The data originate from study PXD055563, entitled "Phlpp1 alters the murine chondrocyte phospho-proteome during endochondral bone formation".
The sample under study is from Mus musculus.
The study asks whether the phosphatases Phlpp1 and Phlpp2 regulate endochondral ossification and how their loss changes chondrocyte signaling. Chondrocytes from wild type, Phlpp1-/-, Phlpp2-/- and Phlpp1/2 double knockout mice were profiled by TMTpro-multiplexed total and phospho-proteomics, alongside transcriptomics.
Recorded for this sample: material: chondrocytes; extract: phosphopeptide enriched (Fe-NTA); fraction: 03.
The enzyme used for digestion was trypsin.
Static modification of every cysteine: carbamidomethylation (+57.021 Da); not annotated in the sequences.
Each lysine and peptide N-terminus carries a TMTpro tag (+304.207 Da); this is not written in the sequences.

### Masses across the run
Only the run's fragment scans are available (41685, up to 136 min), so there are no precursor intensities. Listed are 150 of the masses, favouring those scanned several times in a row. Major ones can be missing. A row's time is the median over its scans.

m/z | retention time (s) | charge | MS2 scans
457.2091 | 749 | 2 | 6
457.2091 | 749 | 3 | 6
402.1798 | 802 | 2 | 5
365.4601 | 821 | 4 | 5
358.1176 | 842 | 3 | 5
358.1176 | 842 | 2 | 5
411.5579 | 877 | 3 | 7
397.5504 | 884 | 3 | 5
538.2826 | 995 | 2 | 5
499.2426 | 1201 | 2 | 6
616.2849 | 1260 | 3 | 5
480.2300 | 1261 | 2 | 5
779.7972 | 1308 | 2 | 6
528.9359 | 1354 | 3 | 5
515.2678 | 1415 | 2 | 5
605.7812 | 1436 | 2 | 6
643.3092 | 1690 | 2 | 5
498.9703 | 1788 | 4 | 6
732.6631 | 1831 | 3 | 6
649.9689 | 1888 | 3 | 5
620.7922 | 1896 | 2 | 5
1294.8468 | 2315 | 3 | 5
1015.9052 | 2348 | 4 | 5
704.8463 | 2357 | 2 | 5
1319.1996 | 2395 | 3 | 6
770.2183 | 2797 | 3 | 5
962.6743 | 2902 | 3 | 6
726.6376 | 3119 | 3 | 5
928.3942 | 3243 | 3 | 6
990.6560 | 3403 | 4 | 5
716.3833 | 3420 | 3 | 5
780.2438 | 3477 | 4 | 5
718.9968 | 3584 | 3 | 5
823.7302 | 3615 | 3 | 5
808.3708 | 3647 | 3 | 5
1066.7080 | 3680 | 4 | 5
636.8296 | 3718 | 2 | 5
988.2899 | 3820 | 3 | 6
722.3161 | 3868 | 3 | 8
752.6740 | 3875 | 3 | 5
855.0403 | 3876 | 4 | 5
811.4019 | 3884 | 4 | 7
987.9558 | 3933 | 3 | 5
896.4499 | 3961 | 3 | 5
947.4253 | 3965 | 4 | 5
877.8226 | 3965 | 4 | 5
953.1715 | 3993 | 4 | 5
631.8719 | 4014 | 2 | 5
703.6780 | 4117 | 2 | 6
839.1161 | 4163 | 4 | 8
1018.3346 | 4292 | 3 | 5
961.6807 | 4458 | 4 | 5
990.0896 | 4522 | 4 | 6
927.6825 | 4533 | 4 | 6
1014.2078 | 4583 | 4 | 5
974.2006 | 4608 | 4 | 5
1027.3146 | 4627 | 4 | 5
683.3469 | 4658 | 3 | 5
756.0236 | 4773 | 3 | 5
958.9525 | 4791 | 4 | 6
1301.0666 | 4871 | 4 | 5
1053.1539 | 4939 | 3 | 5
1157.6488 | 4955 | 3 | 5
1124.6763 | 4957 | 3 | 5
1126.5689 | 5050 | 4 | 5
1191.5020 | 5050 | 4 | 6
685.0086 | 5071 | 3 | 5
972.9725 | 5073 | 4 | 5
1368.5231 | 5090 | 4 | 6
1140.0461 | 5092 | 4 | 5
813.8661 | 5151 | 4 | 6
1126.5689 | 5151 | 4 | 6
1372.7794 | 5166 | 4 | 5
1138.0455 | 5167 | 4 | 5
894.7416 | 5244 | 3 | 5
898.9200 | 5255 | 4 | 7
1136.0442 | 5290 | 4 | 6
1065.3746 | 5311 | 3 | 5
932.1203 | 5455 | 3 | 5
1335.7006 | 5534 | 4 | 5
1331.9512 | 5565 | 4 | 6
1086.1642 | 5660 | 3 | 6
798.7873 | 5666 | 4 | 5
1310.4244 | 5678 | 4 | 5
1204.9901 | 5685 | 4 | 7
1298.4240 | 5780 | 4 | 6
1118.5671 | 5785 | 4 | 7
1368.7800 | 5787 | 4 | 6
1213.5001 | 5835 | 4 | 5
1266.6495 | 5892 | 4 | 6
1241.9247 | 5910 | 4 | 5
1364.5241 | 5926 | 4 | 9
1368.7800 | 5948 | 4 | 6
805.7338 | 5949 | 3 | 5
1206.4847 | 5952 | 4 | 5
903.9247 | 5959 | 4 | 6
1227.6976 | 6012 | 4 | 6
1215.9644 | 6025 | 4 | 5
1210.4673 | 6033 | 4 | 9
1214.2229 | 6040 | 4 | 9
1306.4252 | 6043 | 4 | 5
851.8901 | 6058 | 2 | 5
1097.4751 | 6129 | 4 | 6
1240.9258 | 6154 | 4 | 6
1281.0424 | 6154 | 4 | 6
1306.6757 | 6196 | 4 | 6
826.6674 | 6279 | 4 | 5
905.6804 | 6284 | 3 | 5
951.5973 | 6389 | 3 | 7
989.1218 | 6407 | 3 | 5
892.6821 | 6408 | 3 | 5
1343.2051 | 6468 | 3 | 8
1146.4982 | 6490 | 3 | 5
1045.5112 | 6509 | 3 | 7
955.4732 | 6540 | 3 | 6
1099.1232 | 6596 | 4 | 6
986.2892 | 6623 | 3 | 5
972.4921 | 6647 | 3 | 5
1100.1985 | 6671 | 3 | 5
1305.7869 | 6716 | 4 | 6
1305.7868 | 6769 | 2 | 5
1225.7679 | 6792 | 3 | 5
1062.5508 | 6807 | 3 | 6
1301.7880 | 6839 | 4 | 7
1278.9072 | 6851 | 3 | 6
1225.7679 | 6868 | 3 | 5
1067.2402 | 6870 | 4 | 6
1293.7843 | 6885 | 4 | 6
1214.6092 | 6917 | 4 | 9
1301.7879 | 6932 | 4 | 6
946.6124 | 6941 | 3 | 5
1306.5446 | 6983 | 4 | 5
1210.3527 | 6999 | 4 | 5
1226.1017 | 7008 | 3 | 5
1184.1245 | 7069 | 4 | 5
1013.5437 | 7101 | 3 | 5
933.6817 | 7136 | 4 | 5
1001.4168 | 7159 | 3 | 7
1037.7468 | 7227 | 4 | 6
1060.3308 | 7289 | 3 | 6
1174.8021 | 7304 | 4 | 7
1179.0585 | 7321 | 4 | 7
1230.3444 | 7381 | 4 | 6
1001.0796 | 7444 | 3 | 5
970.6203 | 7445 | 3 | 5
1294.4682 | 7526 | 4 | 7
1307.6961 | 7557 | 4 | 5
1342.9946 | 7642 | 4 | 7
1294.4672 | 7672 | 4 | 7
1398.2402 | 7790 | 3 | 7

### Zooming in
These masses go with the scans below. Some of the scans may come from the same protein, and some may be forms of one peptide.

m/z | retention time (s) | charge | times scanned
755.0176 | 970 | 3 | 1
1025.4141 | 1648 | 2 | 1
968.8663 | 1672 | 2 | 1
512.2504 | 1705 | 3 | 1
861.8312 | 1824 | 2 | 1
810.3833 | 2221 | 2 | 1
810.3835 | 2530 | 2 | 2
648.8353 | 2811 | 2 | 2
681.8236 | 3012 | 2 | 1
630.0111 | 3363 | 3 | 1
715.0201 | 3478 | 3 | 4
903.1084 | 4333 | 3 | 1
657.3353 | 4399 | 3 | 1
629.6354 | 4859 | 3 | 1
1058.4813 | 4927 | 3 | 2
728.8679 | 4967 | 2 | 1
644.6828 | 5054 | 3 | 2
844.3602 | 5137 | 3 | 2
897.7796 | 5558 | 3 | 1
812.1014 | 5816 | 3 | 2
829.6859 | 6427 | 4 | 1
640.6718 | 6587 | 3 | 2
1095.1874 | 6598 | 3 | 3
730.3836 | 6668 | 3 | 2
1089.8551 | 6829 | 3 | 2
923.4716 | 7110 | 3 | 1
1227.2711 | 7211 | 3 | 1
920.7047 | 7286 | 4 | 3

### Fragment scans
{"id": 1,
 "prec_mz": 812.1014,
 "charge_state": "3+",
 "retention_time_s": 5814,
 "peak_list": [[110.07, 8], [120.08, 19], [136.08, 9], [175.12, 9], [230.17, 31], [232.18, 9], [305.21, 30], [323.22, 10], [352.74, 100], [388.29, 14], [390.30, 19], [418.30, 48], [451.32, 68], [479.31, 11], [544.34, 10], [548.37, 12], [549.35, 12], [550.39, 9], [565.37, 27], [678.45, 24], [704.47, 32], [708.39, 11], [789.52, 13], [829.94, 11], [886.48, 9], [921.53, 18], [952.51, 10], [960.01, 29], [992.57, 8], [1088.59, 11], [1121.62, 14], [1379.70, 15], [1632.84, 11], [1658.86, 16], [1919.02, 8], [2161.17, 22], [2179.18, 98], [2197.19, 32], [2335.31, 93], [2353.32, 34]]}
Proposed peptide: IFLGADAEEEIGT[Phospho]PRK
Estimated confidence: almost certain, 99%
Protein: Retinoblastoma-like protein 1 (Rbl1, Q64701)
Fragment annotation:
- 451.32: y1 +K
- 704.47: y3 +PR
- 352.74: y3^2
- 418.30: b1 +I
- 565.37: b2 +F
- 678.45: b3 +L
- 921.53: b6 +GAD
- 992.57: b7 +A
- 1121.62: b8 +E
- 1379.70: b10 +EE
- 479.31: y6-H3PO4^2
- 708.39: y10-H3PO4^2
- 1658.86: y13-H3PO4
- 829.94: y13-H3PO4^2
- 886.48: y14-H3PO4^2
- 1919.02: y15-H3PO4
- 960.01: y15-H3PO4^2
- 1632.84: b13-H3PO4
- 390.30: a1
- 120.08: imm F
- 305.21: tag ion

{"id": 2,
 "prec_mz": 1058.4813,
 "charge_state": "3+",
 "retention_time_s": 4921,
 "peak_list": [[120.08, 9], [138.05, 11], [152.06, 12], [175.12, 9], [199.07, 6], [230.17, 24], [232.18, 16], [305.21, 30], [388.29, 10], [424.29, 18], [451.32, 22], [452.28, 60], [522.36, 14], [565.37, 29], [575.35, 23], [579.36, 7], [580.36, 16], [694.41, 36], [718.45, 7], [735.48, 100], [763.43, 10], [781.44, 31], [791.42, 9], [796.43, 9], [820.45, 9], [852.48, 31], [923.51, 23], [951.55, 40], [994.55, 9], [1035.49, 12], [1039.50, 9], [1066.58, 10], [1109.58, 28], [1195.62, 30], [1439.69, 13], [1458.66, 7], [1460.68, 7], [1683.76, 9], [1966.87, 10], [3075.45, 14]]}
Proposed peptide: FLESAAADVS[Phospho]DEDEDEDTDGRAK
Estimated confidence: almost certain, 99%
Protein: Striatin (Strn, O55106)
Fragment annotation:
- 451.32: y1 +K
- 522.36: y2 +A
- 735.48: y4 +GR
- 951.55: y6 +TD
- 1066.58: y7 +D
- 1195.62: y8 +E
- 1439.69: y10 +ED
- 1683.76: y12 +ED
- 452.28: b1 +F
- 565.37: b2 +L
- 694.41: b3 +E
- 781.44: b4 +S
- 852.48: b5 +A
- 923.51: b6 +A
- 994.55: b7 +A
- 1109.58: b8 +D
- 718.45: y4-NH3
- 1966.87: y15-H3PO4
- 763.43: b4-H2O
- 424.29: a1
- 120.08: imm F
- 305.21: tag ion

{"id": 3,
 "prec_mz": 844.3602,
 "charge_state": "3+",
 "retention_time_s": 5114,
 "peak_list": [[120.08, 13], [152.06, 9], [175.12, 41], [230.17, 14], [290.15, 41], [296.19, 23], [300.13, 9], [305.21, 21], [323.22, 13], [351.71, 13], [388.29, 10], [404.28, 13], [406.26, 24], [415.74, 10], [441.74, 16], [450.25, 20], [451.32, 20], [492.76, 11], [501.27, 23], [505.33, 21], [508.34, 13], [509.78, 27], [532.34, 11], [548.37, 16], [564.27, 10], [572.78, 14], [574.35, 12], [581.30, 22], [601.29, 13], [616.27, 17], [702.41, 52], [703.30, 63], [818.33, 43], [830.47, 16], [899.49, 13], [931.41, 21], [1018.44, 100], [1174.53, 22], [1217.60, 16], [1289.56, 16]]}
Proposed peptide: TVS[Phospho]QQS[Phospho]FDGVSLDSGGPDDR
Estimated confidence: almost certain, 99%
Protein: MKIAA4127 protein (Bltp3a, Q570Z6)
Fragment annotation:
- 175.12: y1 +R
- 290.15: y2 +D
- 616.27: y6
- 703.30: y7 +S
- 818.33: y8 +D
- 931.41: y9 +L
- 1018.44: y10 +S
- 1174.53: y12 +GV
- 1289.56: y13 +D
- 406.26: b1 +T
- 505.33: b2 +V
- 574.35: b3-H3PO4
- 702.41: b4-H3PO4
- 830.47: b5-H3PO4
- 120.08: imm F
- 305.21: tag ion

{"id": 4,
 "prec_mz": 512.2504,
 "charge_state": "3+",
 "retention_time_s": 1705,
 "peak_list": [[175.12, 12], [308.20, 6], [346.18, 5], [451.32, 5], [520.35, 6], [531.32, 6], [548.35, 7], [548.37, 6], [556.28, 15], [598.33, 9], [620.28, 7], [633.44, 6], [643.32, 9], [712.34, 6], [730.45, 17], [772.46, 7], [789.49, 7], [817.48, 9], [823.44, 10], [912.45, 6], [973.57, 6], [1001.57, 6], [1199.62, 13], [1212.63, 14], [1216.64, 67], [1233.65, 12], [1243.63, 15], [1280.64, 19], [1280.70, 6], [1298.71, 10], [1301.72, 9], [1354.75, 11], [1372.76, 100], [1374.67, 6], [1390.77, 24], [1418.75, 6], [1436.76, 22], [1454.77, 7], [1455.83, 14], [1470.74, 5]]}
Proposed peptide: RSISS[Phospho]PSM[Oxidation]NR
Estimated confidence: more likely than not, 65%
Next best: RSIS[Phospho]SPSM[Oxidation]NR (less likely, 20%); none of these (less likely, 15%)
Same sequence; the site is what is uncertain.
Protein: Kinesin family member 13B (Kif13b, A0A286YCV9)
Fragment annotation (best match):
- 175.12: y1 +R
- 620.28: y5
- 548.35: b2 +RS
- 556.28: y5-CH4SO
- 531.32: b2-NH3
- 730.45: b4-H2O
- 817.48: b5-H3PO4
- 1001.57: b7-H3PO4
- 520.35: a2
- 633.44: a3

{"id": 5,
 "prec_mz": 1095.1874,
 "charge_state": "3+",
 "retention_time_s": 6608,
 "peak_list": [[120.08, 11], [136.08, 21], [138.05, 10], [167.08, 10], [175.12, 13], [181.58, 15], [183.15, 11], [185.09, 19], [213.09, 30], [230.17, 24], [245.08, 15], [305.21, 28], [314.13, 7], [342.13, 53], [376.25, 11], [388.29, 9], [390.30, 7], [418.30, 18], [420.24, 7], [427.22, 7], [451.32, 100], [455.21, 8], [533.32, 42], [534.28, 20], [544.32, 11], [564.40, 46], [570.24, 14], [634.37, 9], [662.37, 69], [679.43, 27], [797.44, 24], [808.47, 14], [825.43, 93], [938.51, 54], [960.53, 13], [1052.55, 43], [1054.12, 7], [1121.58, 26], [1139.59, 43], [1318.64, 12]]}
Proposed peptide: LDEYLNSPLPDEIDENS[Phospho]M[Oxidation]EDIK
Estimated confidence: highly likely, 95%
Protein: Chloride intracellular channel protein 4 (Clic4, Q9QYB1)
Fragment annotation:
- 451.32: y1 +K
- 564.40: y2 +I
- 679.43: y3 +D
- 808.47: y4 +E
- 418.30: b1 +L
- 533.32: b2 +D
- 662.37: b3 +E
- 825.43: b4 +Y
- 938.51: b5 +L
- 1052.55: b6 +N
- 1139.59: b7 +S
- 1121.58: b7-H2O
- 390.30: a1
- 634.37: a3
- 797.44: a4
- 167.08: int. SP-H2O
- 185.09: int. SP
- 213.09: int. PD
- 245.08: int. DE
- 342.13: int. PDE
- 455.21: int. LPDE
- 570.24: int. PDEID
- 136.08: imm Y
- 305.21: tag ion

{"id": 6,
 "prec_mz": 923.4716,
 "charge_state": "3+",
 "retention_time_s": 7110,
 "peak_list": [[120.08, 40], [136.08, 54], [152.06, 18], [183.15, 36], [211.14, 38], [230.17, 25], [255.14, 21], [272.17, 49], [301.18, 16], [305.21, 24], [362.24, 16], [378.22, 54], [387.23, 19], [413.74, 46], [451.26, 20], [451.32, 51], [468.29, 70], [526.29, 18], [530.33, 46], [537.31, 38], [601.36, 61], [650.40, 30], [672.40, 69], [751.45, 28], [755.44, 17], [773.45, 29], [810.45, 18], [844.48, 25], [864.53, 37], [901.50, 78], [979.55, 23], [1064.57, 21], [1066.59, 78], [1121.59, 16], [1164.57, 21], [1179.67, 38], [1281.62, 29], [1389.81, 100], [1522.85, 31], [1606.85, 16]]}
Proposed peptide: GPAAATAGYGCPLLSDLTLS[Phospho]PVPR
Estimated confidence: almost certain, 99%
Protein: Transcription factor Gibbin (Ahdc1, Q6PAL7)
Fragment annotation:
- 272.17: y2 +PR
- 468.29: y4 +PV
- 1164.57: y10
- 362.24: b1 +G
- 530.33: b3 +PA
- 601.36: b4 +A
- 672.40: b5 +A
- 773.45: b6 +T
- 844.48: b7 +A
- 901.50: b8 +G
- 1064.57: b9 +Y
- 1121.59: b10 +G
- 1281.62: b11 +C
- 255.14: y2-NH3
- 537.31: y5-H3PO4
- 650.40: y6-H3PO4
- 751.45: y7-H3PO4
- 864.53: y8-H3PO4
- 979.55: y9-H3PO4
- 1066.59: y10-H3PO4
- 1179.67: y11-H3PO4
- 1389.81: y13-H3PO4
- 1606.85: y15-H3PO4
- 755.44: b6-H2O
- 183.15: int. PL-CO
- 211.14: int. PL
- 526.29: int. PLLSD
- 136.08: imm Y
- 305.21: tag ion

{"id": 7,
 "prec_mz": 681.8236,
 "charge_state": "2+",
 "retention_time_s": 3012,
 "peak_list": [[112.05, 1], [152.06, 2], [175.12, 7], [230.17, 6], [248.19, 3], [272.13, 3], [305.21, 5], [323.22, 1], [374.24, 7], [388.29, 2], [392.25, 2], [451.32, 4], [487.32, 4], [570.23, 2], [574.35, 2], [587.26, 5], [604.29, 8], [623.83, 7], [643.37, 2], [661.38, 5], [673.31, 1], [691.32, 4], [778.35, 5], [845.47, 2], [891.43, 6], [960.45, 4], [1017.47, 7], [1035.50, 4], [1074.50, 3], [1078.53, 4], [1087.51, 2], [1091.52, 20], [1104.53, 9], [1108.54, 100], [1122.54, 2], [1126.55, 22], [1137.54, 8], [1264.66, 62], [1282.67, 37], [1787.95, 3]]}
Proposed peptide: S[Phospho]ISSPSMNR
Estimated confidence: highly likely, 90%
Protein: Kinesin family member 13B (Kif13b, A0A286YCV9)
Fragment annotation:
- 175.12: y1 +R
- 604.29: y5
- 691.32: y6 +S
- 778.35: y7 +S
- 891.43: y8 +I
- 272.13: y2-NH3
- 587.26: y5-NH3
- 487.32: b2-H3PO4
- 574.35: b3-H3PO4
- 661.38: b4-H3PO4
- 845.47: b6-H3PO4
- 673.31: precursor-NH3^2
- 305.21: tag ion

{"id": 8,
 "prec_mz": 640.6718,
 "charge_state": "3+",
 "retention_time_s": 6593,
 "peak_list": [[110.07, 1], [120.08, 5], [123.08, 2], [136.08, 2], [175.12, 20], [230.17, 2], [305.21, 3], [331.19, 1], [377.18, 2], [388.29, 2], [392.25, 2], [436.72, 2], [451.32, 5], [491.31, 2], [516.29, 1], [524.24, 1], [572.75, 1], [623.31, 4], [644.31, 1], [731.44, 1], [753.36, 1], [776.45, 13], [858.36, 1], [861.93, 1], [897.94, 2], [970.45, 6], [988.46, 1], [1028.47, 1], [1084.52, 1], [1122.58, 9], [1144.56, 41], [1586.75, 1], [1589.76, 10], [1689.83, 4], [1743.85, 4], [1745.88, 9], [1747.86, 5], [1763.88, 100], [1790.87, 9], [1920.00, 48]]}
Proposed peptide: SVLGDVGITEVFSDR, carrying a sodium ion in place of a proton (+21.982 Da) at an undetermined site
Estimated confidence: highly likely, 90%
Protein: Alpha-1-antiproteinase (SERPINA1, P34955, Bos taurus), a common contaminant
Fragment annotation:
- 175.12: y1 +R
- 377.18: y3 +SD
- 524.24: y4 +F
- 623.31: y5 +V
- 1144.56: y10
- 392.25: b1 +S
- 491.31: b2 +V
- 776.45: b5 +LGD
- 1745.88: b14
- 858.36: y7-NH3
- 1028.47: y9-NH3
- 1920.00: precursor
- 120.08: imm F
- 305.21: tag ion

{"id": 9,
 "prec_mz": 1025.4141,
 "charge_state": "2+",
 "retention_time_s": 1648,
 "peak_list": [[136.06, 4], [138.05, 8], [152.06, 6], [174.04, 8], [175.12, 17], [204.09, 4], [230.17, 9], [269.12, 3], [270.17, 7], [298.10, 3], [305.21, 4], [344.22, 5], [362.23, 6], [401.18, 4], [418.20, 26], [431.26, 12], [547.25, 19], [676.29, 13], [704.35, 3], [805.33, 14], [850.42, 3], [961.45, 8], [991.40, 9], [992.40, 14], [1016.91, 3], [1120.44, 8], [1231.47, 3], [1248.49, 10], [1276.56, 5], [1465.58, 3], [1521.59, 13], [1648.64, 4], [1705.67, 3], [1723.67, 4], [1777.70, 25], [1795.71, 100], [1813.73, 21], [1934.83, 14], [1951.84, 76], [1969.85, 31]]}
Proposed peptide: GS[Phospho]GSEQEGEEEEGGER
Estimated confidence: highly likely, 95%
Protein: RNA polymerase-associated protein CTR9 homolog (Ctr9, Q62018)
Fragment annotation:
- 175.12: y1 +R
- 418.20: y4 +GGE
- 547.25: y5 +E
- 676.29: y6 +E
- 805.33: y7 +E
- 991.40: y9 +GE
- 1120.44: y10 +E
- 1248.49: y11 +Q
- 1521.59: y14 +GSE
- 362.23: b1 +G
- 401.18: y4-NH3
- 1231.47: y11-NH3
- 431.26: b2-H3PO4
- 704.35: b5-H3PO4
- 961.45: b7-H3PO4
- 1276.56: b10-H3PO4
- 305.21: tag ion

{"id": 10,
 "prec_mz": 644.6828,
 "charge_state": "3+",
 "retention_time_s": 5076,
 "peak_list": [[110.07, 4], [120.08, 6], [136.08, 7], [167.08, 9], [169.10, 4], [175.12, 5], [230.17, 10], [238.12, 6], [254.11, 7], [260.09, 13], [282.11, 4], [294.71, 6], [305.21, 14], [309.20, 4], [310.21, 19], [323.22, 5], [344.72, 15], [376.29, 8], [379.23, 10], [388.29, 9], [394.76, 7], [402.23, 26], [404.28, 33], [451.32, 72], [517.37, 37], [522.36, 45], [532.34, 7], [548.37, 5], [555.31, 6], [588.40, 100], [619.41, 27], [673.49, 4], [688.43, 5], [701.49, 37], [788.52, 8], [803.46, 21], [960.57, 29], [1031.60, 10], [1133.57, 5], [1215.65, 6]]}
Proposed peptide: VIAISGDADS[Phospho]PAK
Estimated confidence: almost certain, 99%
Protein: Retinoblastoma-like protein 1 (Rbl1, Q64701)
Fragment annotation:
- 451.32: y1 +K
- 522.36: y2 +A
- 619.41: y3 +P
- 310.21: y3^2
- 404.28: b1 +V
- 517.37: b2 +I
- 588.40: b3 +A
- 701.49: b4 +I
- 788.52: b5 +S
- 960.57: b7 +GD
- 1031.60: b8 +A
- 688.43: y4-H3PO4
- 344.72: y4-H3PO4^2
- 803.46: y5-H3PO4
- 402.23: y5-H3PO4^2
- 1133.57: y9-H3PO4
- 1215.65: b10-H3PO4
- 376.29: a1
- 673.49: a4
- 169.10: int. PA
- 260.09: int. SGD
- 305.21: tag ion

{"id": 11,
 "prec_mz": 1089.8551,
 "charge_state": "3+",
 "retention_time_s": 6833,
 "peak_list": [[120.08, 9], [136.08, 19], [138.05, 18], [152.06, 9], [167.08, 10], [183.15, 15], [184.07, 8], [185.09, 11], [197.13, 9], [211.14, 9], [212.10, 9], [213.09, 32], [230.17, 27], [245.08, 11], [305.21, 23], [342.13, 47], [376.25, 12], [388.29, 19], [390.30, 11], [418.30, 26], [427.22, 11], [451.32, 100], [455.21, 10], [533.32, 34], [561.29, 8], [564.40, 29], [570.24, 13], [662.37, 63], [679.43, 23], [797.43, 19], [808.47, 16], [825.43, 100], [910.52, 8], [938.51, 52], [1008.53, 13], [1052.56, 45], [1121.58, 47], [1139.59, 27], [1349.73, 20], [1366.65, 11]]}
Against scan 5, the neutral mass is about 16.00 Da lighter. Recurring here: scan 5's b4, b5, b6, b7, y1, y2, y3 and y4.
Proposed peptide: LDEYLNSPLPDEIDENS[Phospho]MEDIK
Estimated confidence: almost certain, 99%
Protein: Chloride intracellular channel protein 4 (Clic4, Q9QYB1)
Fragment annotation:
- 451.32: y1 +K
- 564.40: y2 +I
- 679.43: y3 +D
- 808.47: y4 +E
- 418.30: b1 +L
- 533.32: b2 +D
- 662.37: b3 +E
- 825.43: b4 +Y
- 938.51: b5 +L
- 1052.56: b6 +N
- 1139.59: b7 +S
- 1349.73: b9 +PL
- 1008.53: y6-H3PO4
- 1366.65: y9-H3PO4
- 1121.58: b7-H2O
- 390.30: a1
- 797.43: a4
- 910.52: a5
- 167.08: int. SP-H2O
- 183.15: int. PL-CO
- 185.09: int. SP
- 211.14: int. PL
- 213.09: int. PD
- 245.08: int. DE
- 342.13: int. PDE
- 455.21: int. LPDE
- 570.24: int. PDEID
- 136.08: imm Y
- 305.21: tag ion

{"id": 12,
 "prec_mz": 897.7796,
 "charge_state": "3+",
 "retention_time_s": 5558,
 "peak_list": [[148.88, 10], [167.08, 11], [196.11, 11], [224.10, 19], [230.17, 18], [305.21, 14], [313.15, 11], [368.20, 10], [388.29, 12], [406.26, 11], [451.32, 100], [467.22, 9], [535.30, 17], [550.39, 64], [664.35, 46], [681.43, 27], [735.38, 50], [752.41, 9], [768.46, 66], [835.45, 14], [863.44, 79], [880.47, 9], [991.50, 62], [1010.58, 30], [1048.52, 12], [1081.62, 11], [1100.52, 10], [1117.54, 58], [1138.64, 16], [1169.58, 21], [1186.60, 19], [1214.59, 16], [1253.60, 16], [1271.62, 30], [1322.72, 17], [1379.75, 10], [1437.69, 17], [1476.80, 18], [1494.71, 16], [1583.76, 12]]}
Proposed peptide: TEEAQQGS[Phospho]PGPSGALESMVK
Estimated confidence: almost certain, 99%
Protein: Kinesin family member 13B (Kif13b, A0A286YCV9)
Fragment annotation:
- 451.32: y1 +K
- 550.39: y2 +V
- 681.43: y3 +M
- 768.46: y4 +S
- 1010.58: y6 +LE
- 1081.62: y7 +A
- 1138.64: y8 +G
- 1322.72: y10 +PS
- 1379.75: y11 +G
- 1476.80: y12 +P
- 406.26: b1 +T
- 535.30: b2 +E
- 664.35: b3 +E
- 735.38: b4 +A
- 863.44: b5 +Q
- 991.50: b6 +Q
- 1048.52: b7 +G
- 880.47: y5-NH3
- 1117.54: b8-H3PO4
- 1214.59: b9-H3PO4
- 1271.62: b10-H3PO4
- 1583.76: b14-H3PO4
- 835.45: a5
- 313.15: int. PSGA
- 467.22: int. PGPSGA
- 305.21: tag ion

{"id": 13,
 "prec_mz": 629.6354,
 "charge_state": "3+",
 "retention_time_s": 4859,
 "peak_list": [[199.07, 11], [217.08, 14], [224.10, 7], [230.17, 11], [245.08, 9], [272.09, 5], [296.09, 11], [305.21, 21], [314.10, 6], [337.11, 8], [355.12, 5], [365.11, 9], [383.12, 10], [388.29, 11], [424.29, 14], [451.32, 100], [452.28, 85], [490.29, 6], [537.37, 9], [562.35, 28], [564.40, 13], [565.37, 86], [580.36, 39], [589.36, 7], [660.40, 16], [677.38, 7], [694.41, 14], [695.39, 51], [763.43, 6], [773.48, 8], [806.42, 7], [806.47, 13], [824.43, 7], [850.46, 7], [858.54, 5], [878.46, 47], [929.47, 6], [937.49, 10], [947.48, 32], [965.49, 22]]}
Proposed peptide: FLES[Phospho]DSEDEK
Estimated confidence: highly likely, 85%
Next best: FLESDS[Phospho]EDEK (less likely, 15%)
Same sequence; the site is what is uncertain.
Protein: Nucleolar protein 8 (Nol8, Q3UHX0)
Fragment annotation (best match):
- 451.32: y1 +K
- 580.36: y2 +E
- 695.39: y3 +D
- 824.43: y4 +E
- 452.28: b1 +F
- 565.37: b2 +L
- 694.41: b3 +E
- 562.35: y2-H2O
- 677.38: y3-H2O
- 806.42: y4-H2O
- 763.43: b4-H3PO4
- 878.46: b5-H3PO4
- 965.49: b6-H3PO4
- 424.29: a1
- 537.37: a2
- 199.07: int. SE-H2O
- 217.08: int. SE
- 245.08: int. ED
- 305.21: tag ion

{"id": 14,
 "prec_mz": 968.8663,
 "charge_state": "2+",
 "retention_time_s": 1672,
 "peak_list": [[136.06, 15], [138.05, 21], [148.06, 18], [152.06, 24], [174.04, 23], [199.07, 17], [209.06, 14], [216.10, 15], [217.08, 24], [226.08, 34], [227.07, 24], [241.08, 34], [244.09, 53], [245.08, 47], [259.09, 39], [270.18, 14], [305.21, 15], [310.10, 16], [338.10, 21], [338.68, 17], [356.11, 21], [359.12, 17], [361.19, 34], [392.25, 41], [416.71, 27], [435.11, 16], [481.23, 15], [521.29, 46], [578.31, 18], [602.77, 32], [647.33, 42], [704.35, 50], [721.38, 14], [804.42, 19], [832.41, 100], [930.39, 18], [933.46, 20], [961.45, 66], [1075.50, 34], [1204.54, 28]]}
Proposed peptide: SEGS[Phospho]GQENENEDEE
Estimated confidence: almost certain, 99%
Protein: DDB1- and CUL4-associated factor 6 (Dcaf6, Q9DC22)
Fragment annotation:
- 148.06: y1 +E
- 392.25: b1 +S
- 521.29: b2 +E
- 578.31: b3 +G
- 930.39: b6 +S[Phospho]GQ
- 259.09: y2-H2O
- 647.33: b4-H3PO4
- 704.35: b5-H3PO4
- 832.41: b6-H3PO4
- 961.45: b7-H3PO4
- 1075.50: b8-H3PO4
- 1204.54: b9-H3PO4
- 216.10: int. EN-CO
- 217.08: int. ED-CO
- 226.08: int. EN-H2O
- 227.07: int. ED-H2O
- 244.09: int. EN
- 245.08: int. ED
- 359.12: int. NED
- 305.21: tag ion

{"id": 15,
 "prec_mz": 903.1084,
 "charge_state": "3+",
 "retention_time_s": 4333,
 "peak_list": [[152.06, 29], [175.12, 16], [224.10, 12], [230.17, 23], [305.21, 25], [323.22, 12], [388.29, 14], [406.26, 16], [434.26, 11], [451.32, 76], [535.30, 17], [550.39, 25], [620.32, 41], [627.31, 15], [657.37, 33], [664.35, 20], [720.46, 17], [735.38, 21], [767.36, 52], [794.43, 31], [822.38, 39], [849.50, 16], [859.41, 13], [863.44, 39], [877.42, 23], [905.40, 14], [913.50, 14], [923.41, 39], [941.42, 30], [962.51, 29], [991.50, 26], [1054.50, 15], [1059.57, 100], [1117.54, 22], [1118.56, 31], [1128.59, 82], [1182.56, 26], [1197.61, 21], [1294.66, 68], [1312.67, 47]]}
Compared with scan 12, this peptide measures about 15.99 Da heavier. The peaks in common include scan 12's b1, b2, b3, b4, b5, b6, y1 and y2.
Proposed peptide: TEEAQQGS[Phospho]PGPSGALESM[Oxidation]VK
Estimated confidence: highly likely, 95%
Protein: Kinesin family member 13B (Kif13b, A0A286YCV9)
Fragment annotation:
- 451.32: y1 +K
- 550.39: y2 +V
- 913.50: y5 +ESM[Oxidation]
- 406.26: b1 +T
- 535.30: b2 +E
- 664.35: b3 +E
- 735.38: b4 +A
- 863.44: b5 +Q
- 991.50: b6 +Q
- 720.46: y4-CH4SO
- 849.50: y5-CH4SO
- 1117.54: b8-H3PO4
- 305.21: tag ion

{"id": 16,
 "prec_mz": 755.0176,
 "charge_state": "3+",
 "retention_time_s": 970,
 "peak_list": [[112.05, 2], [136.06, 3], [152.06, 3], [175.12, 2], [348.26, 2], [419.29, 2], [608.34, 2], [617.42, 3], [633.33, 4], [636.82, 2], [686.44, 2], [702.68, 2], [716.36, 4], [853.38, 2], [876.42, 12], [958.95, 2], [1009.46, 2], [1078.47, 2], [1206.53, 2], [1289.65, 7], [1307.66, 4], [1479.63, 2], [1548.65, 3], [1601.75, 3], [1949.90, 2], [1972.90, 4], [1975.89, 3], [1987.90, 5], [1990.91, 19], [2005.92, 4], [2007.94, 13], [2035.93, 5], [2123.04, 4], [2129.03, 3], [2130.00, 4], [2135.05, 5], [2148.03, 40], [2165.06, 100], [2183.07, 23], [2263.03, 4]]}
Proposed peptide: RRS[Phospho]GSEQSDNESVQSGR
Estimated confidence: highly likely, 85%
Next best: RRSGS[Phospho]EQSDNESVQSGR (less likely, 10%)
Same sequence; the site is what is uncertain.
Protein: RNA polymerase-associated protein CTR9 homolog (Ctr9, Q62018)
Fragment annotation (best match):
- 175.12: y1 +R
- 633.33: y6
- 876.42: y8 +NE
- 1078.47: y10 +SD
- 1206.53: y11 +Q
- 1479.63: y14 +GSE
- 617.42: b2 +RR
- 1548.65: y15-H3PO4
- 686.44: b3-H3PO4
- 1289.65: b9-H3PO4
- 2263.03: precursor

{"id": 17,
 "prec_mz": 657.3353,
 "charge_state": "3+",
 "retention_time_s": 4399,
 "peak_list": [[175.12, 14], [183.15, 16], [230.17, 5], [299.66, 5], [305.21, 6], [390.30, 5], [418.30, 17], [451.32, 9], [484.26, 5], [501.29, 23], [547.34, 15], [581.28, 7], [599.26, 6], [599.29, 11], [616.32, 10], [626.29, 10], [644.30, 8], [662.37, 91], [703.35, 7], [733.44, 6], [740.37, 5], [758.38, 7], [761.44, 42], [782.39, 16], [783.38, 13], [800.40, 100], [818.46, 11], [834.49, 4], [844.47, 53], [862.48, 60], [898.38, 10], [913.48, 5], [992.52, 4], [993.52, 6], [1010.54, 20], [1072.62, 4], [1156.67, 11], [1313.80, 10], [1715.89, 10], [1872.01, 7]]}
Proposed peptide: IEDVTPIPSDS[Phospho]TRR
Estimated confidence: more likely than not, 65%
Next best: IEDVTPIPSDST[Phospho]RR (less likely, 35%)
Same sequence; the site is what is uncertain.
Protein: Small ribosomal subunit protein uS11 (Rps14, P62264)
Fragment annotation (best match):
- 175.12: y1 +R
- 599.26: y4 +S[Phospho]TR
- 898.38: y7 +PSD
- 418.30: b1 +I
- 547.34: b2 +E
- 662.37: b3 +D
- 761.44: b4 +V
- 862.48: b5 +T
- 1072.62: b7 +PI
- 501.29: y4-H3PO4
- 616.32: y5-H3PO4
- 703.35: y6-H3PO4
- 800.40: y7-H3PO4
- 913.48: y8-H3PO4
- 1010.54: y9-H3PO4
- 844.47: b5-H2O
- 390.30: a1
- 733.44: a4
- 834.49: a5
- 305.21: tag ion

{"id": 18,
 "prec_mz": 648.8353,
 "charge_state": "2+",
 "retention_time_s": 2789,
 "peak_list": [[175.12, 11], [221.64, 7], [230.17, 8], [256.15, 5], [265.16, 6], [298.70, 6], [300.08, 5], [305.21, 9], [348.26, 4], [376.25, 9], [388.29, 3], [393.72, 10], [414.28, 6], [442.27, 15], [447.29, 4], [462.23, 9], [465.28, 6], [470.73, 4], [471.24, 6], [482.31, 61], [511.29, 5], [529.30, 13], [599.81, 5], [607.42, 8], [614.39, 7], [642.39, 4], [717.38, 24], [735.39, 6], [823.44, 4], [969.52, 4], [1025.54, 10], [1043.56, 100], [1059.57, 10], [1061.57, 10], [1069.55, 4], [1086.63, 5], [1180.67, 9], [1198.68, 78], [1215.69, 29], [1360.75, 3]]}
Proposed peptide: AAGSGS[Phospho]PPLR
Estimated confidence: more likely than not, 75%
Next best: AAGS[Phospho]GSPPLR (less likely, 15%)
Same sequence; the site is what is uncertain.
Protein: AP-4 complex accessory subunit RUSC2 (Rusc2, Q80U22)
Fragment annotation (best match):
- 175.12: y1 +R
- 482.31: y4 +PPL
- 376.25: b1 +A
- 447.29: b2 +A
- 465.28: y4-NH3
- 823.44: y9-H3PO4
- 717.38: b6-H3PO4
- 348.26: a1
- 305.21: tag ion

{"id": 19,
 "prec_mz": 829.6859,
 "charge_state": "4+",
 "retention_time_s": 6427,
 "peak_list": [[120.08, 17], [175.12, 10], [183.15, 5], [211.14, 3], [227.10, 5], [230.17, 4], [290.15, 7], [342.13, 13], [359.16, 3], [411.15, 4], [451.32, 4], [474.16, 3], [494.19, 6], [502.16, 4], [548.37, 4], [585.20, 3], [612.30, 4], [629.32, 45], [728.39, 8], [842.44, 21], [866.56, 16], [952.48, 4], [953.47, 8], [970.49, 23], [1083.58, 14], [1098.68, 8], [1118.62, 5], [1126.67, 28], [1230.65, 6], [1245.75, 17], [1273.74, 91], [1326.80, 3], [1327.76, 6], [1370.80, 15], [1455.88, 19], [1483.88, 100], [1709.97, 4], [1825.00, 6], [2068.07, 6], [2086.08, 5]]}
Proposed peptide: EKPYFPIPEDCTFIQNVPLEDR
Estimated confidence: almost certain, 99%
Protein: Heterogeneous nuclear ribonucleoprotein U (Hnrnpu, Q8VEK3)
Fragment annotation:
- 175.12: y1 +R
- 290.15: y2 +D
- 629.32: y5 +PLE
- 728.39: y6 +V
- 842.44: y7 +N
- 970.49: y8 +Q
- 1083.58: y9 +I
- 1230.65: y10 +F
- 866.56: b2 +EK
- 1126.67: b4 +PY
- 1273.74: b5 +F
- 1370.80: b6 +P
- 1483.88: b7 +I
- 1709.97: b9 +PE
- 1825.00: b10 +D
- 2086.08: b12 +CT
- 612.30: y5-NH3
- 952.48: y8-H2O
- 953.47: y8-NH3
- 2068.07: b12-H2O
- 1098.68: a4
- 1245.75: a5
- 1455.88: a7
- 183.15: int. PI-CO
- 211.14: int. PI
- 227.10: int. PE
- 342.13: int. PED
- 502.16: int. PEDC
- 120.08: imm F

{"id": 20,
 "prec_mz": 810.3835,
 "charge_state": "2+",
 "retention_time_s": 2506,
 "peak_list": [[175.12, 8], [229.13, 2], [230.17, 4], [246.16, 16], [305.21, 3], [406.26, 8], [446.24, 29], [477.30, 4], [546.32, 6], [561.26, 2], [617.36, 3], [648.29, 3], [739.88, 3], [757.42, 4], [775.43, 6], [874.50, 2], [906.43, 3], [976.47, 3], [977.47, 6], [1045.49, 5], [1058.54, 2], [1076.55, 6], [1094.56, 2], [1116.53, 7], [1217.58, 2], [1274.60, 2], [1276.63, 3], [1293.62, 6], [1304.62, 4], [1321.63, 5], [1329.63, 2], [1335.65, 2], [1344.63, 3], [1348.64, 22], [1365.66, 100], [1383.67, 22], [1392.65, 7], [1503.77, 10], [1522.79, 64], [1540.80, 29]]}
Proposed peptide: TAS[Phospho]AGTVSDAEAR
Estimated confidence: almost certain, 99%
Protein: Ras association (RalGDS/AF-6) and pleckstrin homology domains 1 (Raph1, F2Z3U3)
Fragment annotation:
- 175.12: y1 +R
- 246.16: y2 +A
- 446.24: y4 +AE
- 561.26: y5 +D
- 648.29: y6 +S
- 976.47: y10
- 406.26: b1 +T
- 477.30: b2 +A
- 229.13: y2-NH3
- 1045.49: y11-H3PO4
- 1116.53: y12-H3PO4
- 546.32: b3-H3PO4
- 617.36: b4-H3PO4
- 775.43: b6-H3PO4
- 874.50: b7-H3PO4
- 1076.55: b9-H3PO4
- 1276.63: b11-H3PO4
- 305.21: tag ion

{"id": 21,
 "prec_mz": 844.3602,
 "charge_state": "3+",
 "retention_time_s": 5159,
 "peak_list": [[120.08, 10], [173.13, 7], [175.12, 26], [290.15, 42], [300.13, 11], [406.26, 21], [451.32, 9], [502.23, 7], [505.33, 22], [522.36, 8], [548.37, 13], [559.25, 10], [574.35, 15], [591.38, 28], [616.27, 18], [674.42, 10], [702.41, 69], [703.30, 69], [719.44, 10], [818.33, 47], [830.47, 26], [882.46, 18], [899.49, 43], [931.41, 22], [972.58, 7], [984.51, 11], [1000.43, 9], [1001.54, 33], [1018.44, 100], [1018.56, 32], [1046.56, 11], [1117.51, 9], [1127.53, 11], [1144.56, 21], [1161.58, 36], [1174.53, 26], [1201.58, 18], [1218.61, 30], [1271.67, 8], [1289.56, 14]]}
The same precursor as scan 3. Shared peaks include that scan's y2, y6, y7, y8, y9, y10, y12 and y13.
Proposed peptide: TVS[Phospho]QQS[Phospho]FDGVSLDSGGPDDR
Estimated confidence: almost certain, 99%
Protein: MKIAA4127 protein (Bltp3a, Q570Z6)
Fragment annotation:
- 175.12: y1 +R
- 290.15: y2 +D
- 502.23: y4 +PD
- 559.25: y5 +G
- 616.27: y6 +G
- 703.30: y7 +S
- 818.33: y8 +D
- 931.41: y9 +L
- 1018.44: y10 +S
- 1117.51: y11 +V
- 1174.53: y12 +G
- 1289.56: y13 +D
- 406.26: b1 +T
- 505.33: b2 +V
- 1000.43: y10-H2O
- 574.35: b3-H3PO4
- 702.41: b4-H3PO4
- 830.47: b5-H3PO4
- 120.08: imm F

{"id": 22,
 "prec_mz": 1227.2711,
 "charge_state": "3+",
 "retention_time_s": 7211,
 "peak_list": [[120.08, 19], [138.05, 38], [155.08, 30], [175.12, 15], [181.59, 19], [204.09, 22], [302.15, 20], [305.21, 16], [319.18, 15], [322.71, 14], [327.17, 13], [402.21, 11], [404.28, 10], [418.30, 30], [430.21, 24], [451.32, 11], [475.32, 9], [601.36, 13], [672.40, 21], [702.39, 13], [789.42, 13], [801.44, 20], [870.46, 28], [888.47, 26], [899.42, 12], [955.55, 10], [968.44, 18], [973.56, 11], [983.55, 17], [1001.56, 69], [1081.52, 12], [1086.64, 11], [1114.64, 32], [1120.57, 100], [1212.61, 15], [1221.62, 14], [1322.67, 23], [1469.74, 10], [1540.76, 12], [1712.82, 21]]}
Proposed peptide: LGGS[Phospho]AESLIPGFQPTQGDAFTTPSFSAGTGLQR
Estimated confidence: almost certain, 99%
Protein: a variant or close relative of AP2-associated protein kinase 1 (Aak1, Q3UHJ0)
Fragment annotation:
- 175.12: y1 +R
- 702.39: y7
- 789.42: y8 +S
- 1120.57: y11 +PSF
- 1221.62: y12 +T
- 1322.67: y13 +T
- 1469.74: y14 +F
- 1540.76: y15 +A
- 1712.82: y17 +GD
- 418.30: b1 +L
- 475.32: b2 +G
- 899.42: b6
- 1212.61: b9 +SLI
- 601.36: b4-H3PO4
- 672.40: b5-H3PO4
- 801.44: b6-H3PO4
- 888.47: b7-H3PO4
- 968.44: b7-H2O
- 1001.56: b8-H3PO4
- 1081.52: b8-H2O
- 1114.64: b9-H3PO4
- 155.08: int. PG
- 302.15: int. PGF
- 327.17: int. QPT
- 430.21: int. PGFQ
- 120.08: imm F
- 305.21: tag ion

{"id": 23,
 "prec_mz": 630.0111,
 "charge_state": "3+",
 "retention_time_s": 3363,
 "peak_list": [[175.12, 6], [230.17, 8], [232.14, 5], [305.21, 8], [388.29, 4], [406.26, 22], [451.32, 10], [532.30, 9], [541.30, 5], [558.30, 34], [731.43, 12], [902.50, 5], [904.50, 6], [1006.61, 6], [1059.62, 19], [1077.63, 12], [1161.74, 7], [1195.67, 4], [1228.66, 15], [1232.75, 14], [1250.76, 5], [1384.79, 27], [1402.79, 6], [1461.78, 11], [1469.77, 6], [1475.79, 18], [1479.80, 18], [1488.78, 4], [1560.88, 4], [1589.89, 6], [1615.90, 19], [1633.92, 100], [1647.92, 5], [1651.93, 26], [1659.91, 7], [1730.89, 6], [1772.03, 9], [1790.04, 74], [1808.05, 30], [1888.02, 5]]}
Proposed peptide: TPLDKS[Phospho]PTQGR
Estimated confidence: almost certain, 98%
Protein: MKIAA4127 protein (Bltp3a, Q570Z6)
Fragment annotation:
- 175.12: y1 +R
- 232.14: y2 +G
- 558.30: y5 +PTQ
- 406.26: b1 +T
- 731.43: b4 +PLD
- 1059.62: y7-H3PO4
- 1384.79: y10-H3PO4
- 1232.75: b6-H3PO4
- 1888.02: precursor
- 305.21: tag ion

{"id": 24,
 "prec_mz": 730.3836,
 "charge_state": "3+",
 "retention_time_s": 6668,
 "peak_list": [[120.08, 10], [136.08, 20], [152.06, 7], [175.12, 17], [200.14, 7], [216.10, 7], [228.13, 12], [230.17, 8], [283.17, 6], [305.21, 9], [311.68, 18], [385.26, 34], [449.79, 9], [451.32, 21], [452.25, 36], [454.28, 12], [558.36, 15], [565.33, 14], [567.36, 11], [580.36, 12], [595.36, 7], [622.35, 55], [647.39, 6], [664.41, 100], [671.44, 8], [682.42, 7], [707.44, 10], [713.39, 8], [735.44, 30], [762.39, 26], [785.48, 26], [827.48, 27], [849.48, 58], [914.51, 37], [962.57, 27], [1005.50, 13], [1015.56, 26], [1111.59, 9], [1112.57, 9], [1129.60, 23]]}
Proposed peptide: M[Oxidation]LGLNLNTSYPLS[Phospho]PLR
Estimated confidence: almost certain, 99%
Protein: Cytosolic phospholipase A2 (Pla2g4a, P47713)
Fragment annotation:
- 175.12: y1 +R
- 385.26: y3 +PL
- 762.39: y6 +PLS[Phospho]
- 452.25: b1 +M[Oxidation]
- 565.33: b2 +L
- 622.35: b3 +G
- 735.44: b4 +L
- 849.48: b5 +N
- 962.57: b6 +L
- 454.28: y4-H3PO4
- 567.36: y5-H3PO4
- 664.41: y6-H3PO4
- 827.48: y7-H3PO4
- 914.51: y8-H3PO4
- 1015.56: y9-H3PO4
- 1129.60: y10-H3PO4
- 558.36: b3-CH4SO
- 671.44: b4-CH4SO
- 785.48: b5-CH4SO
- 707.44: a4
- 200.14: int. LN-CO
- 216.10: int. NT
- 228.13: int. LN
- 136.08: imm Y
- 305.21: tag ion

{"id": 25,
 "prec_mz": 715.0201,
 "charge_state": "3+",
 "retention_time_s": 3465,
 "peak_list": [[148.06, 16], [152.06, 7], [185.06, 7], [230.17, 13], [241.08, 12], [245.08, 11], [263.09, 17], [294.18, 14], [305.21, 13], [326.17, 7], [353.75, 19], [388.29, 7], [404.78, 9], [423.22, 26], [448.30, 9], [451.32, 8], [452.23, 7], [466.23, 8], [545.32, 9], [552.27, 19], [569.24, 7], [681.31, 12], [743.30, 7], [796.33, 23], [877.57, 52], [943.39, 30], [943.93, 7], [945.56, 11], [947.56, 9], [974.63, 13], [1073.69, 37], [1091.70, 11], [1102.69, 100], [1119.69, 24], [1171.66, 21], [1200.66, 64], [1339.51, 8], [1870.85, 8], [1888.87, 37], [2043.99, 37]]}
Proposed peptide: AKS[Phospho]PQPPVEEEDE
Estimated confidence: almost certain, 99%
Protein: Heterogeneous nuclear ribonucleoprotein U (Hnrnpu, Q8VEK3)
Fragment annotation:
- 148.06: y1 +E
- 263.09: y2 +D
- 943.39: y8
- 404.78: b2^2 +AK
- 1200.66: b5 +S[Phospho]PQ
- 245.08: y2-H2O
- 877.57: b3-H3PO4
- 974.63: b4-H3PO4
- 1102.69: b5-H3PO4
- 947.56: a3
- 294.18: int. PPV
- 326.17: int. PVE
- 423.22: int. PPVE
- 552.27: int. PPVEE
- 681.31: int. PPVEEE
- 305.21: tag ion

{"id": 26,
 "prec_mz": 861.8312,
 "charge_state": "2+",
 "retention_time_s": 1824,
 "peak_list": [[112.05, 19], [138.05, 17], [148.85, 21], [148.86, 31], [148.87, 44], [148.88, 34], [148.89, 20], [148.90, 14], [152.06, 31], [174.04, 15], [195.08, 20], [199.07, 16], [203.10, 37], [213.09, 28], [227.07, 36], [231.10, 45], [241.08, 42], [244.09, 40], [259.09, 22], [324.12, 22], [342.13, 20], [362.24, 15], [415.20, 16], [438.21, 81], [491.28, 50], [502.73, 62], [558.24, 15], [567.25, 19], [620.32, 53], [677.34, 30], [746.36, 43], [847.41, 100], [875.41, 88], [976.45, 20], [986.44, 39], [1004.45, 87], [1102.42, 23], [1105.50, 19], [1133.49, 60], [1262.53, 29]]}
Proposed peptide: GEEGS[Phospho]EEEETEN
Estimated confidence: almost certain, 99%
Protein: RNA polymerase-associated protein CTR9 homolog (Ctr9, Q62018)
Fragment annotation:
- 362.24: b1 +G
- 491.28: b2 +E
- 620.32: b3 +E
- 677.34: b4 +G
- 1102.42: b7 +S[Phospho]EE
- 244.09: y2-H2O
- 746.36: b5-H3PO4
- 875.41: b6-H3PO4
- 1004.45: b7-H3PO4
- 1133.49: b8-H3PO4
- 1262.53: b9-H3PO4

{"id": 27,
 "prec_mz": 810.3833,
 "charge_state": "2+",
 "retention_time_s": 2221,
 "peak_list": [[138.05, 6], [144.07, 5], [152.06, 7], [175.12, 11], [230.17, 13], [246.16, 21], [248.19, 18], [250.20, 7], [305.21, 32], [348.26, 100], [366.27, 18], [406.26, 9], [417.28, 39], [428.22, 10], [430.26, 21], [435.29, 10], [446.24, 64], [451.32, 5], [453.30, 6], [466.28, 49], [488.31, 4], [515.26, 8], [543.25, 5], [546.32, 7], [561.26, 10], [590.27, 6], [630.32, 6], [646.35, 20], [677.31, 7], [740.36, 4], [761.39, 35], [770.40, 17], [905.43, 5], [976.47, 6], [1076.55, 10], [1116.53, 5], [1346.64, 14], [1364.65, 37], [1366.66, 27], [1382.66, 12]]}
The same precursor as scan 20, but 5 min earlier. Recurring here: that scan's b1, y1, y2, y4, y5 and y10.
Proposed peptide: TAS[Phospho]AGTVSDAEAR
Estimated confidence: almost certain, 99%
Protein: Ras association (RalGDS/AF-6) and pleckstrin homology domains 1 (Raph1, F2Z3U3)
Fragment annotation:
- 175.12: y1 +R
- 246.16: y2 +A
- 446.24: y4 +AE
- 561.26: y5 +D
- 905.43: y9
- 976.47: y10 +A
- 406.26: b1 +T
- 428.22: y4-H2O
- 543.25: y5-H2O
- 1116.53: y12-H3PO4
- 546.32: b3-H3PO4
- 1076.55: b9-H3PO4
- 761.39: precursor-H3PO4^2
- 305.21: tag ion

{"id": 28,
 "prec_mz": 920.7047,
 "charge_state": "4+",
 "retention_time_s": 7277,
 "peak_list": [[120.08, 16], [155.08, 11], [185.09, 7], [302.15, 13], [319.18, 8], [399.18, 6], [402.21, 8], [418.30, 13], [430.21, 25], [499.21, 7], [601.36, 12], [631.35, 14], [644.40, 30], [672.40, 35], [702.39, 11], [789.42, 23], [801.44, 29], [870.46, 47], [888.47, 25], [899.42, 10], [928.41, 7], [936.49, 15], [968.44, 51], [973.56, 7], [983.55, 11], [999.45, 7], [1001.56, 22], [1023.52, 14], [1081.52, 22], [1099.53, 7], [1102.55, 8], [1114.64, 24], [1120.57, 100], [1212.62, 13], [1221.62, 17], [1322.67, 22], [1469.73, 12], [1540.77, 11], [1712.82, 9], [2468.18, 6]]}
The same neutral mass as scan 22, in a different charge state. The peaks in common include that scan's y7, y8, y11, y12, y13, y14, y15 and y17.
Proposed peptide: LGGS[Phospho]AESLIPGFQPTQGDAFTTPSFSAGTGLQR
Estimated confidence: almost certain, 99%
Protein: a variant or close relative of AP2-associated protein kinase 1 (Aak1, Q3UHJ0)
Fragment annotation:
- 631.35: y6
- 702.39: y7 +A
- 789.42: y8 +S
- 936.49: y9 +F
- 1023.52: y10 +S
- 1120.57: y11 +P
- 1221.62: y12 +T
- 1322.67: y13 +T
- 1469.73: y14 +F
- 1540.77: y15 +A
- 1712.82: y17 +GD
- 2468.18: y24
- 418.30: b1 +L
- 899.42: b6
- 1099.53: b8 +SL
- 1212.62: b9 +I
- 1102.55: y11-H2O
- 601.36: b4-H3PO4
- 672.40: b5-H3PO4
- 801.44: b6-H3PO4
- 888.47: b7-H3PO4
- 968.44: b7-H2O
- 1001.56: b8-H3PO4
- 1081.52: b8-H2O
- 1114.64: b9-H3PO4
- 155.08: int. PG
- 185.09: int. PS
- 302.15: int. PGF
- 430.21: int. PGFQ
- 499.21: int. PTQGD
- 120.08: imm F

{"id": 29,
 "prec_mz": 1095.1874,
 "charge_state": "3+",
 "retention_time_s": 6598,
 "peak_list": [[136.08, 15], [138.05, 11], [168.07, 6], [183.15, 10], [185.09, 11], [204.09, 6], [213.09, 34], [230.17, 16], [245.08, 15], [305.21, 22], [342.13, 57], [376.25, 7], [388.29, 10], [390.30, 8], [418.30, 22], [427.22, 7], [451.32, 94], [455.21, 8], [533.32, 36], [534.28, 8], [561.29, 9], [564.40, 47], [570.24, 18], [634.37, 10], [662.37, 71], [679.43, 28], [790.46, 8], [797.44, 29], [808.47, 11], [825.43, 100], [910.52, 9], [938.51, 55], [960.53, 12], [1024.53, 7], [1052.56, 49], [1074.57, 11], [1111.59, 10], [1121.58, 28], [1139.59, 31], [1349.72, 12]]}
Same precursor as scan 5 and at about the same time. Recurring here: that scan's b4, b5, b6, b7, y1, y2, y3 and y4.
Proposed peptide: LDEYLNSPLPDEIDENS[Phospho]M[Oxidation]EDIK
Estimated confidence: almost certain, 98%
Protein: Chloride intracellular channel protein 4 (Clic4, Q9QYB1)
Fragment annotation:
- 451.32: y1 +K
- 564.40: y2 +I
- 679.43: y3 +D
- 808.47: y4 +E
- 418.30: b1 +L
- 533.32: b2 +D
- 662.37: b3 +E
- 825.43: b4 +Y
- 938.51: b5 +L
- 1052.56: b6 +N
- 1139.59: b7 +S
- 1349.72: b9 +PL
- 790.46: y4-H2O
- 1024.53: y6-H3PO4
- 1121.58: b7-H2O
- 390.30: a1
- 634.37: a3
- 797.44: a4
- 910.52: a5
- 1111.59: a7
- 185.09: int. SP
- 213.09: int. PD
- 245.08: int. DE
- 342.13: int. PDE
- 455.21: int. LPDE
- 570.24: int. PDEID
- 136.08: imm Y
- 305.21: tag ion

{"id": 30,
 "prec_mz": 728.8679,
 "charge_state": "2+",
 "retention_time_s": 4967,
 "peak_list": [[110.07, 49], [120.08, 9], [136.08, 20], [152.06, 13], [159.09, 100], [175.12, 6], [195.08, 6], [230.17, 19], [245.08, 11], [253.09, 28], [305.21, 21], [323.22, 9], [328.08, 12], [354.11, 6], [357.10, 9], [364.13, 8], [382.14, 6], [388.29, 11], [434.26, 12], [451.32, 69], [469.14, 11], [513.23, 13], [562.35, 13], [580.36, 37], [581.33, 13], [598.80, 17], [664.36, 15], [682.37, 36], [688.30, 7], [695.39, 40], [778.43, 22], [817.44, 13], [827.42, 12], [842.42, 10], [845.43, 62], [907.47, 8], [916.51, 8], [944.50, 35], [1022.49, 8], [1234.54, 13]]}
Proposed peptide: EFTYVHDEL
Estimated confidence: almost certain, 99%
Protein: Peptidyl-prolyl cis-trans isomerase FKBP14 (Fkbp14, P59024)
Fragment annotation:
- 513.23: y4
- 434.26: b1 +E
- 581.33: b2 +F
- 682.37: b3 +T
- 845.43: b4 +Y
- 944.50: b5 +V
- 598.80: b7^2 +HD
- 664.36: b3-H2O
- 827.42: b4-H2O
- 817.44: a4
- 916.51: a5
- 364.13: int. HDE-H2O
- 382.14: int. HDE
- 110.07: imm H
- 120.08: imm F
- 136.08: imm Y
- 305.21: tag ion

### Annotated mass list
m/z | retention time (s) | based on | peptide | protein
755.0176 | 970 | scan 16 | RRS[Phospho]GSEQSDNESVQSGR (site uncertain) | Ctr9
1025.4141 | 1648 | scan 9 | GS[Phospho]GSEQEGEEEEGGER | Ctr9
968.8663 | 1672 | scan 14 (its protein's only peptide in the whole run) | SEGS[Phospho]GQENENEDEE | Dcaf6 (rests on one peptide)
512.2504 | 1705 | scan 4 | RSISS[Phospho]PSM[Oxidation]NR (site uncertain) | Kif13b
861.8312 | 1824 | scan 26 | GEEGS[Phospho]EEEETEN | Ctr9
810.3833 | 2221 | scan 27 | TAS[Phospho]AGTVSDAEAR | Raph1
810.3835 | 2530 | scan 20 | TAS[Phospho]AGTVSDAEAR | Raph1
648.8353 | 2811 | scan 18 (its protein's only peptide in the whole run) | AAGSGS[Phospho]PPLR (site uncertain) | Rusc2 (rests on one peptide)
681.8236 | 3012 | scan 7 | S[Phospho]ISSPSMNR | Kif13b
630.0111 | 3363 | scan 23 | TPLDKS[Phospho]PTQGR | Bltp3a
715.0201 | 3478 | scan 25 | AKS[Phospho]PQPPVEEEDE | Hnrnpu
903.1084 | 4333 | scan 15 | TEEAQQGS[Phospho]PGPSGALESM[Oxidation]VK | Kif13b
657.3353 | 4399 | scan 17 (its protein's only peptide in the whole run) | IEDVTPIPSDS[Phospho]TRR (site uncertain) | Rps14 (rests on one peptide)
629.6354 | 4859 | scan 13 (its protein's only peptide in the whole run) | FLES[Phospho]DSEDEK (site uncertain) | Nol8 (rests on one peptide)
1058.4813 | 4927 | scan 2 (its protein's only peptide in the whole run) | FLESAAADVS[Phospho]DEDEDEDTDGRAK | Strn (rests on one peptide)
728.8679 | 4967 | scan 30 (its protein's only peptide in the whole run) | EFTYVHDEL | Fkbp14 (rests on one peptide)
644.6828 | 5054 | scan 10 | VIAISGDADS[Phospho]PAK | Rbl1
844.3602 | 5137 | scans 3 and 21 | TVS[Phospho]QQS[Phospho]FDGVSLDSGGPDDR | Bltp3a
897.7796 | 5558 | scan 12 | TEEAQQGS[Phospho]PGPSGALESMVK | Kif13b
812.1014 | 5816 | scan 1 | IFLGADAEEEIGT[Phospho]PRK | Rbl1
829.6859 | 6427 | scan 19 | EKPYFPIPEDCTFIQNVPLEDR | Hnrnpu
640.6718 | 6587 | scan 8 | SVLGDVGITEVFSDR plus a sodium ion in place of a proton (+21.982 Da), site not determined | SERPINA1 of Bos taurus, a contaminant
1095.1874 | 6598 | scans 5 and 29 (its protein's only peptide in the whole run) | LDEYLNSPLPDEIDENS[Phospho]M[Oxidation]EDIK | Clic4 (rests on one peptide)
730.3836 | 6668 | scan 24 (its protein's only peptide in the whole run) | M[Oxidation]LGLNLNTSYPLS[Phospho]PLR | Pla2g4a (rests on one peptide)
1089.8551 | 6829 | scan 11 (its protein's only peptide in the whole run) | LDEYLNSPLPDEIDENS[Phospho]MEDIK | Clic4 (rests on one peptide)
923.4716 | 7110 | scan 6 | GPAAATAGYGCPLLSDLTLS[Phospho]PVPR | Ahdc1
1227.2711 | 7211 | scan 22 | LGGS[Phospho]AESLIPGFQPTQGDAFTTPSFSAGTGLQR | a variant or close relative of Aak1
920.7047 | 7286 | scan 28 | LGGS[Phospho]AESLIPGFQPTQGDAFTTPSFSAGTGLQR | a variant or close relative of Aak1

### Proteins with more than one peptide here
- Scans 1 and 10: 2 peptides of Retinoblastoma-like protein 1 (Rbl1, Q64701). These scans cover residues 320-335 and 1027-1039 of its 1063 residues.
- Scans 3, 21 and 23: 2 peptides of MKIAA4127 protein (Bltp3a, Q570Z6). These scans cover residues 518-528 and 1174-1193 of its 1510 residues.
- Scans 4, 7, 12 and 15: 3 peptides of Kinesin family member 13B (Kif13b, A0A286YCV9). These scans cover residues 1377-1386 and 1505-1524 of its 1847 residues.
- Scans 9, 16 and 26: 3 peptides of RNA polymerase-associated protein CTR9 homolog (Ctr9, Q62018). These scans cover residues 940-955, 966-977 and 1093-1109 of its 1173 residues.
- Scans 19 and 25: 2 peptides of Heterogeneous nuclear ribonucleoprotein U (Hnrnpu, Q8VEK3). These scans cover residues 245-257 and 439-460 of its 800 residues.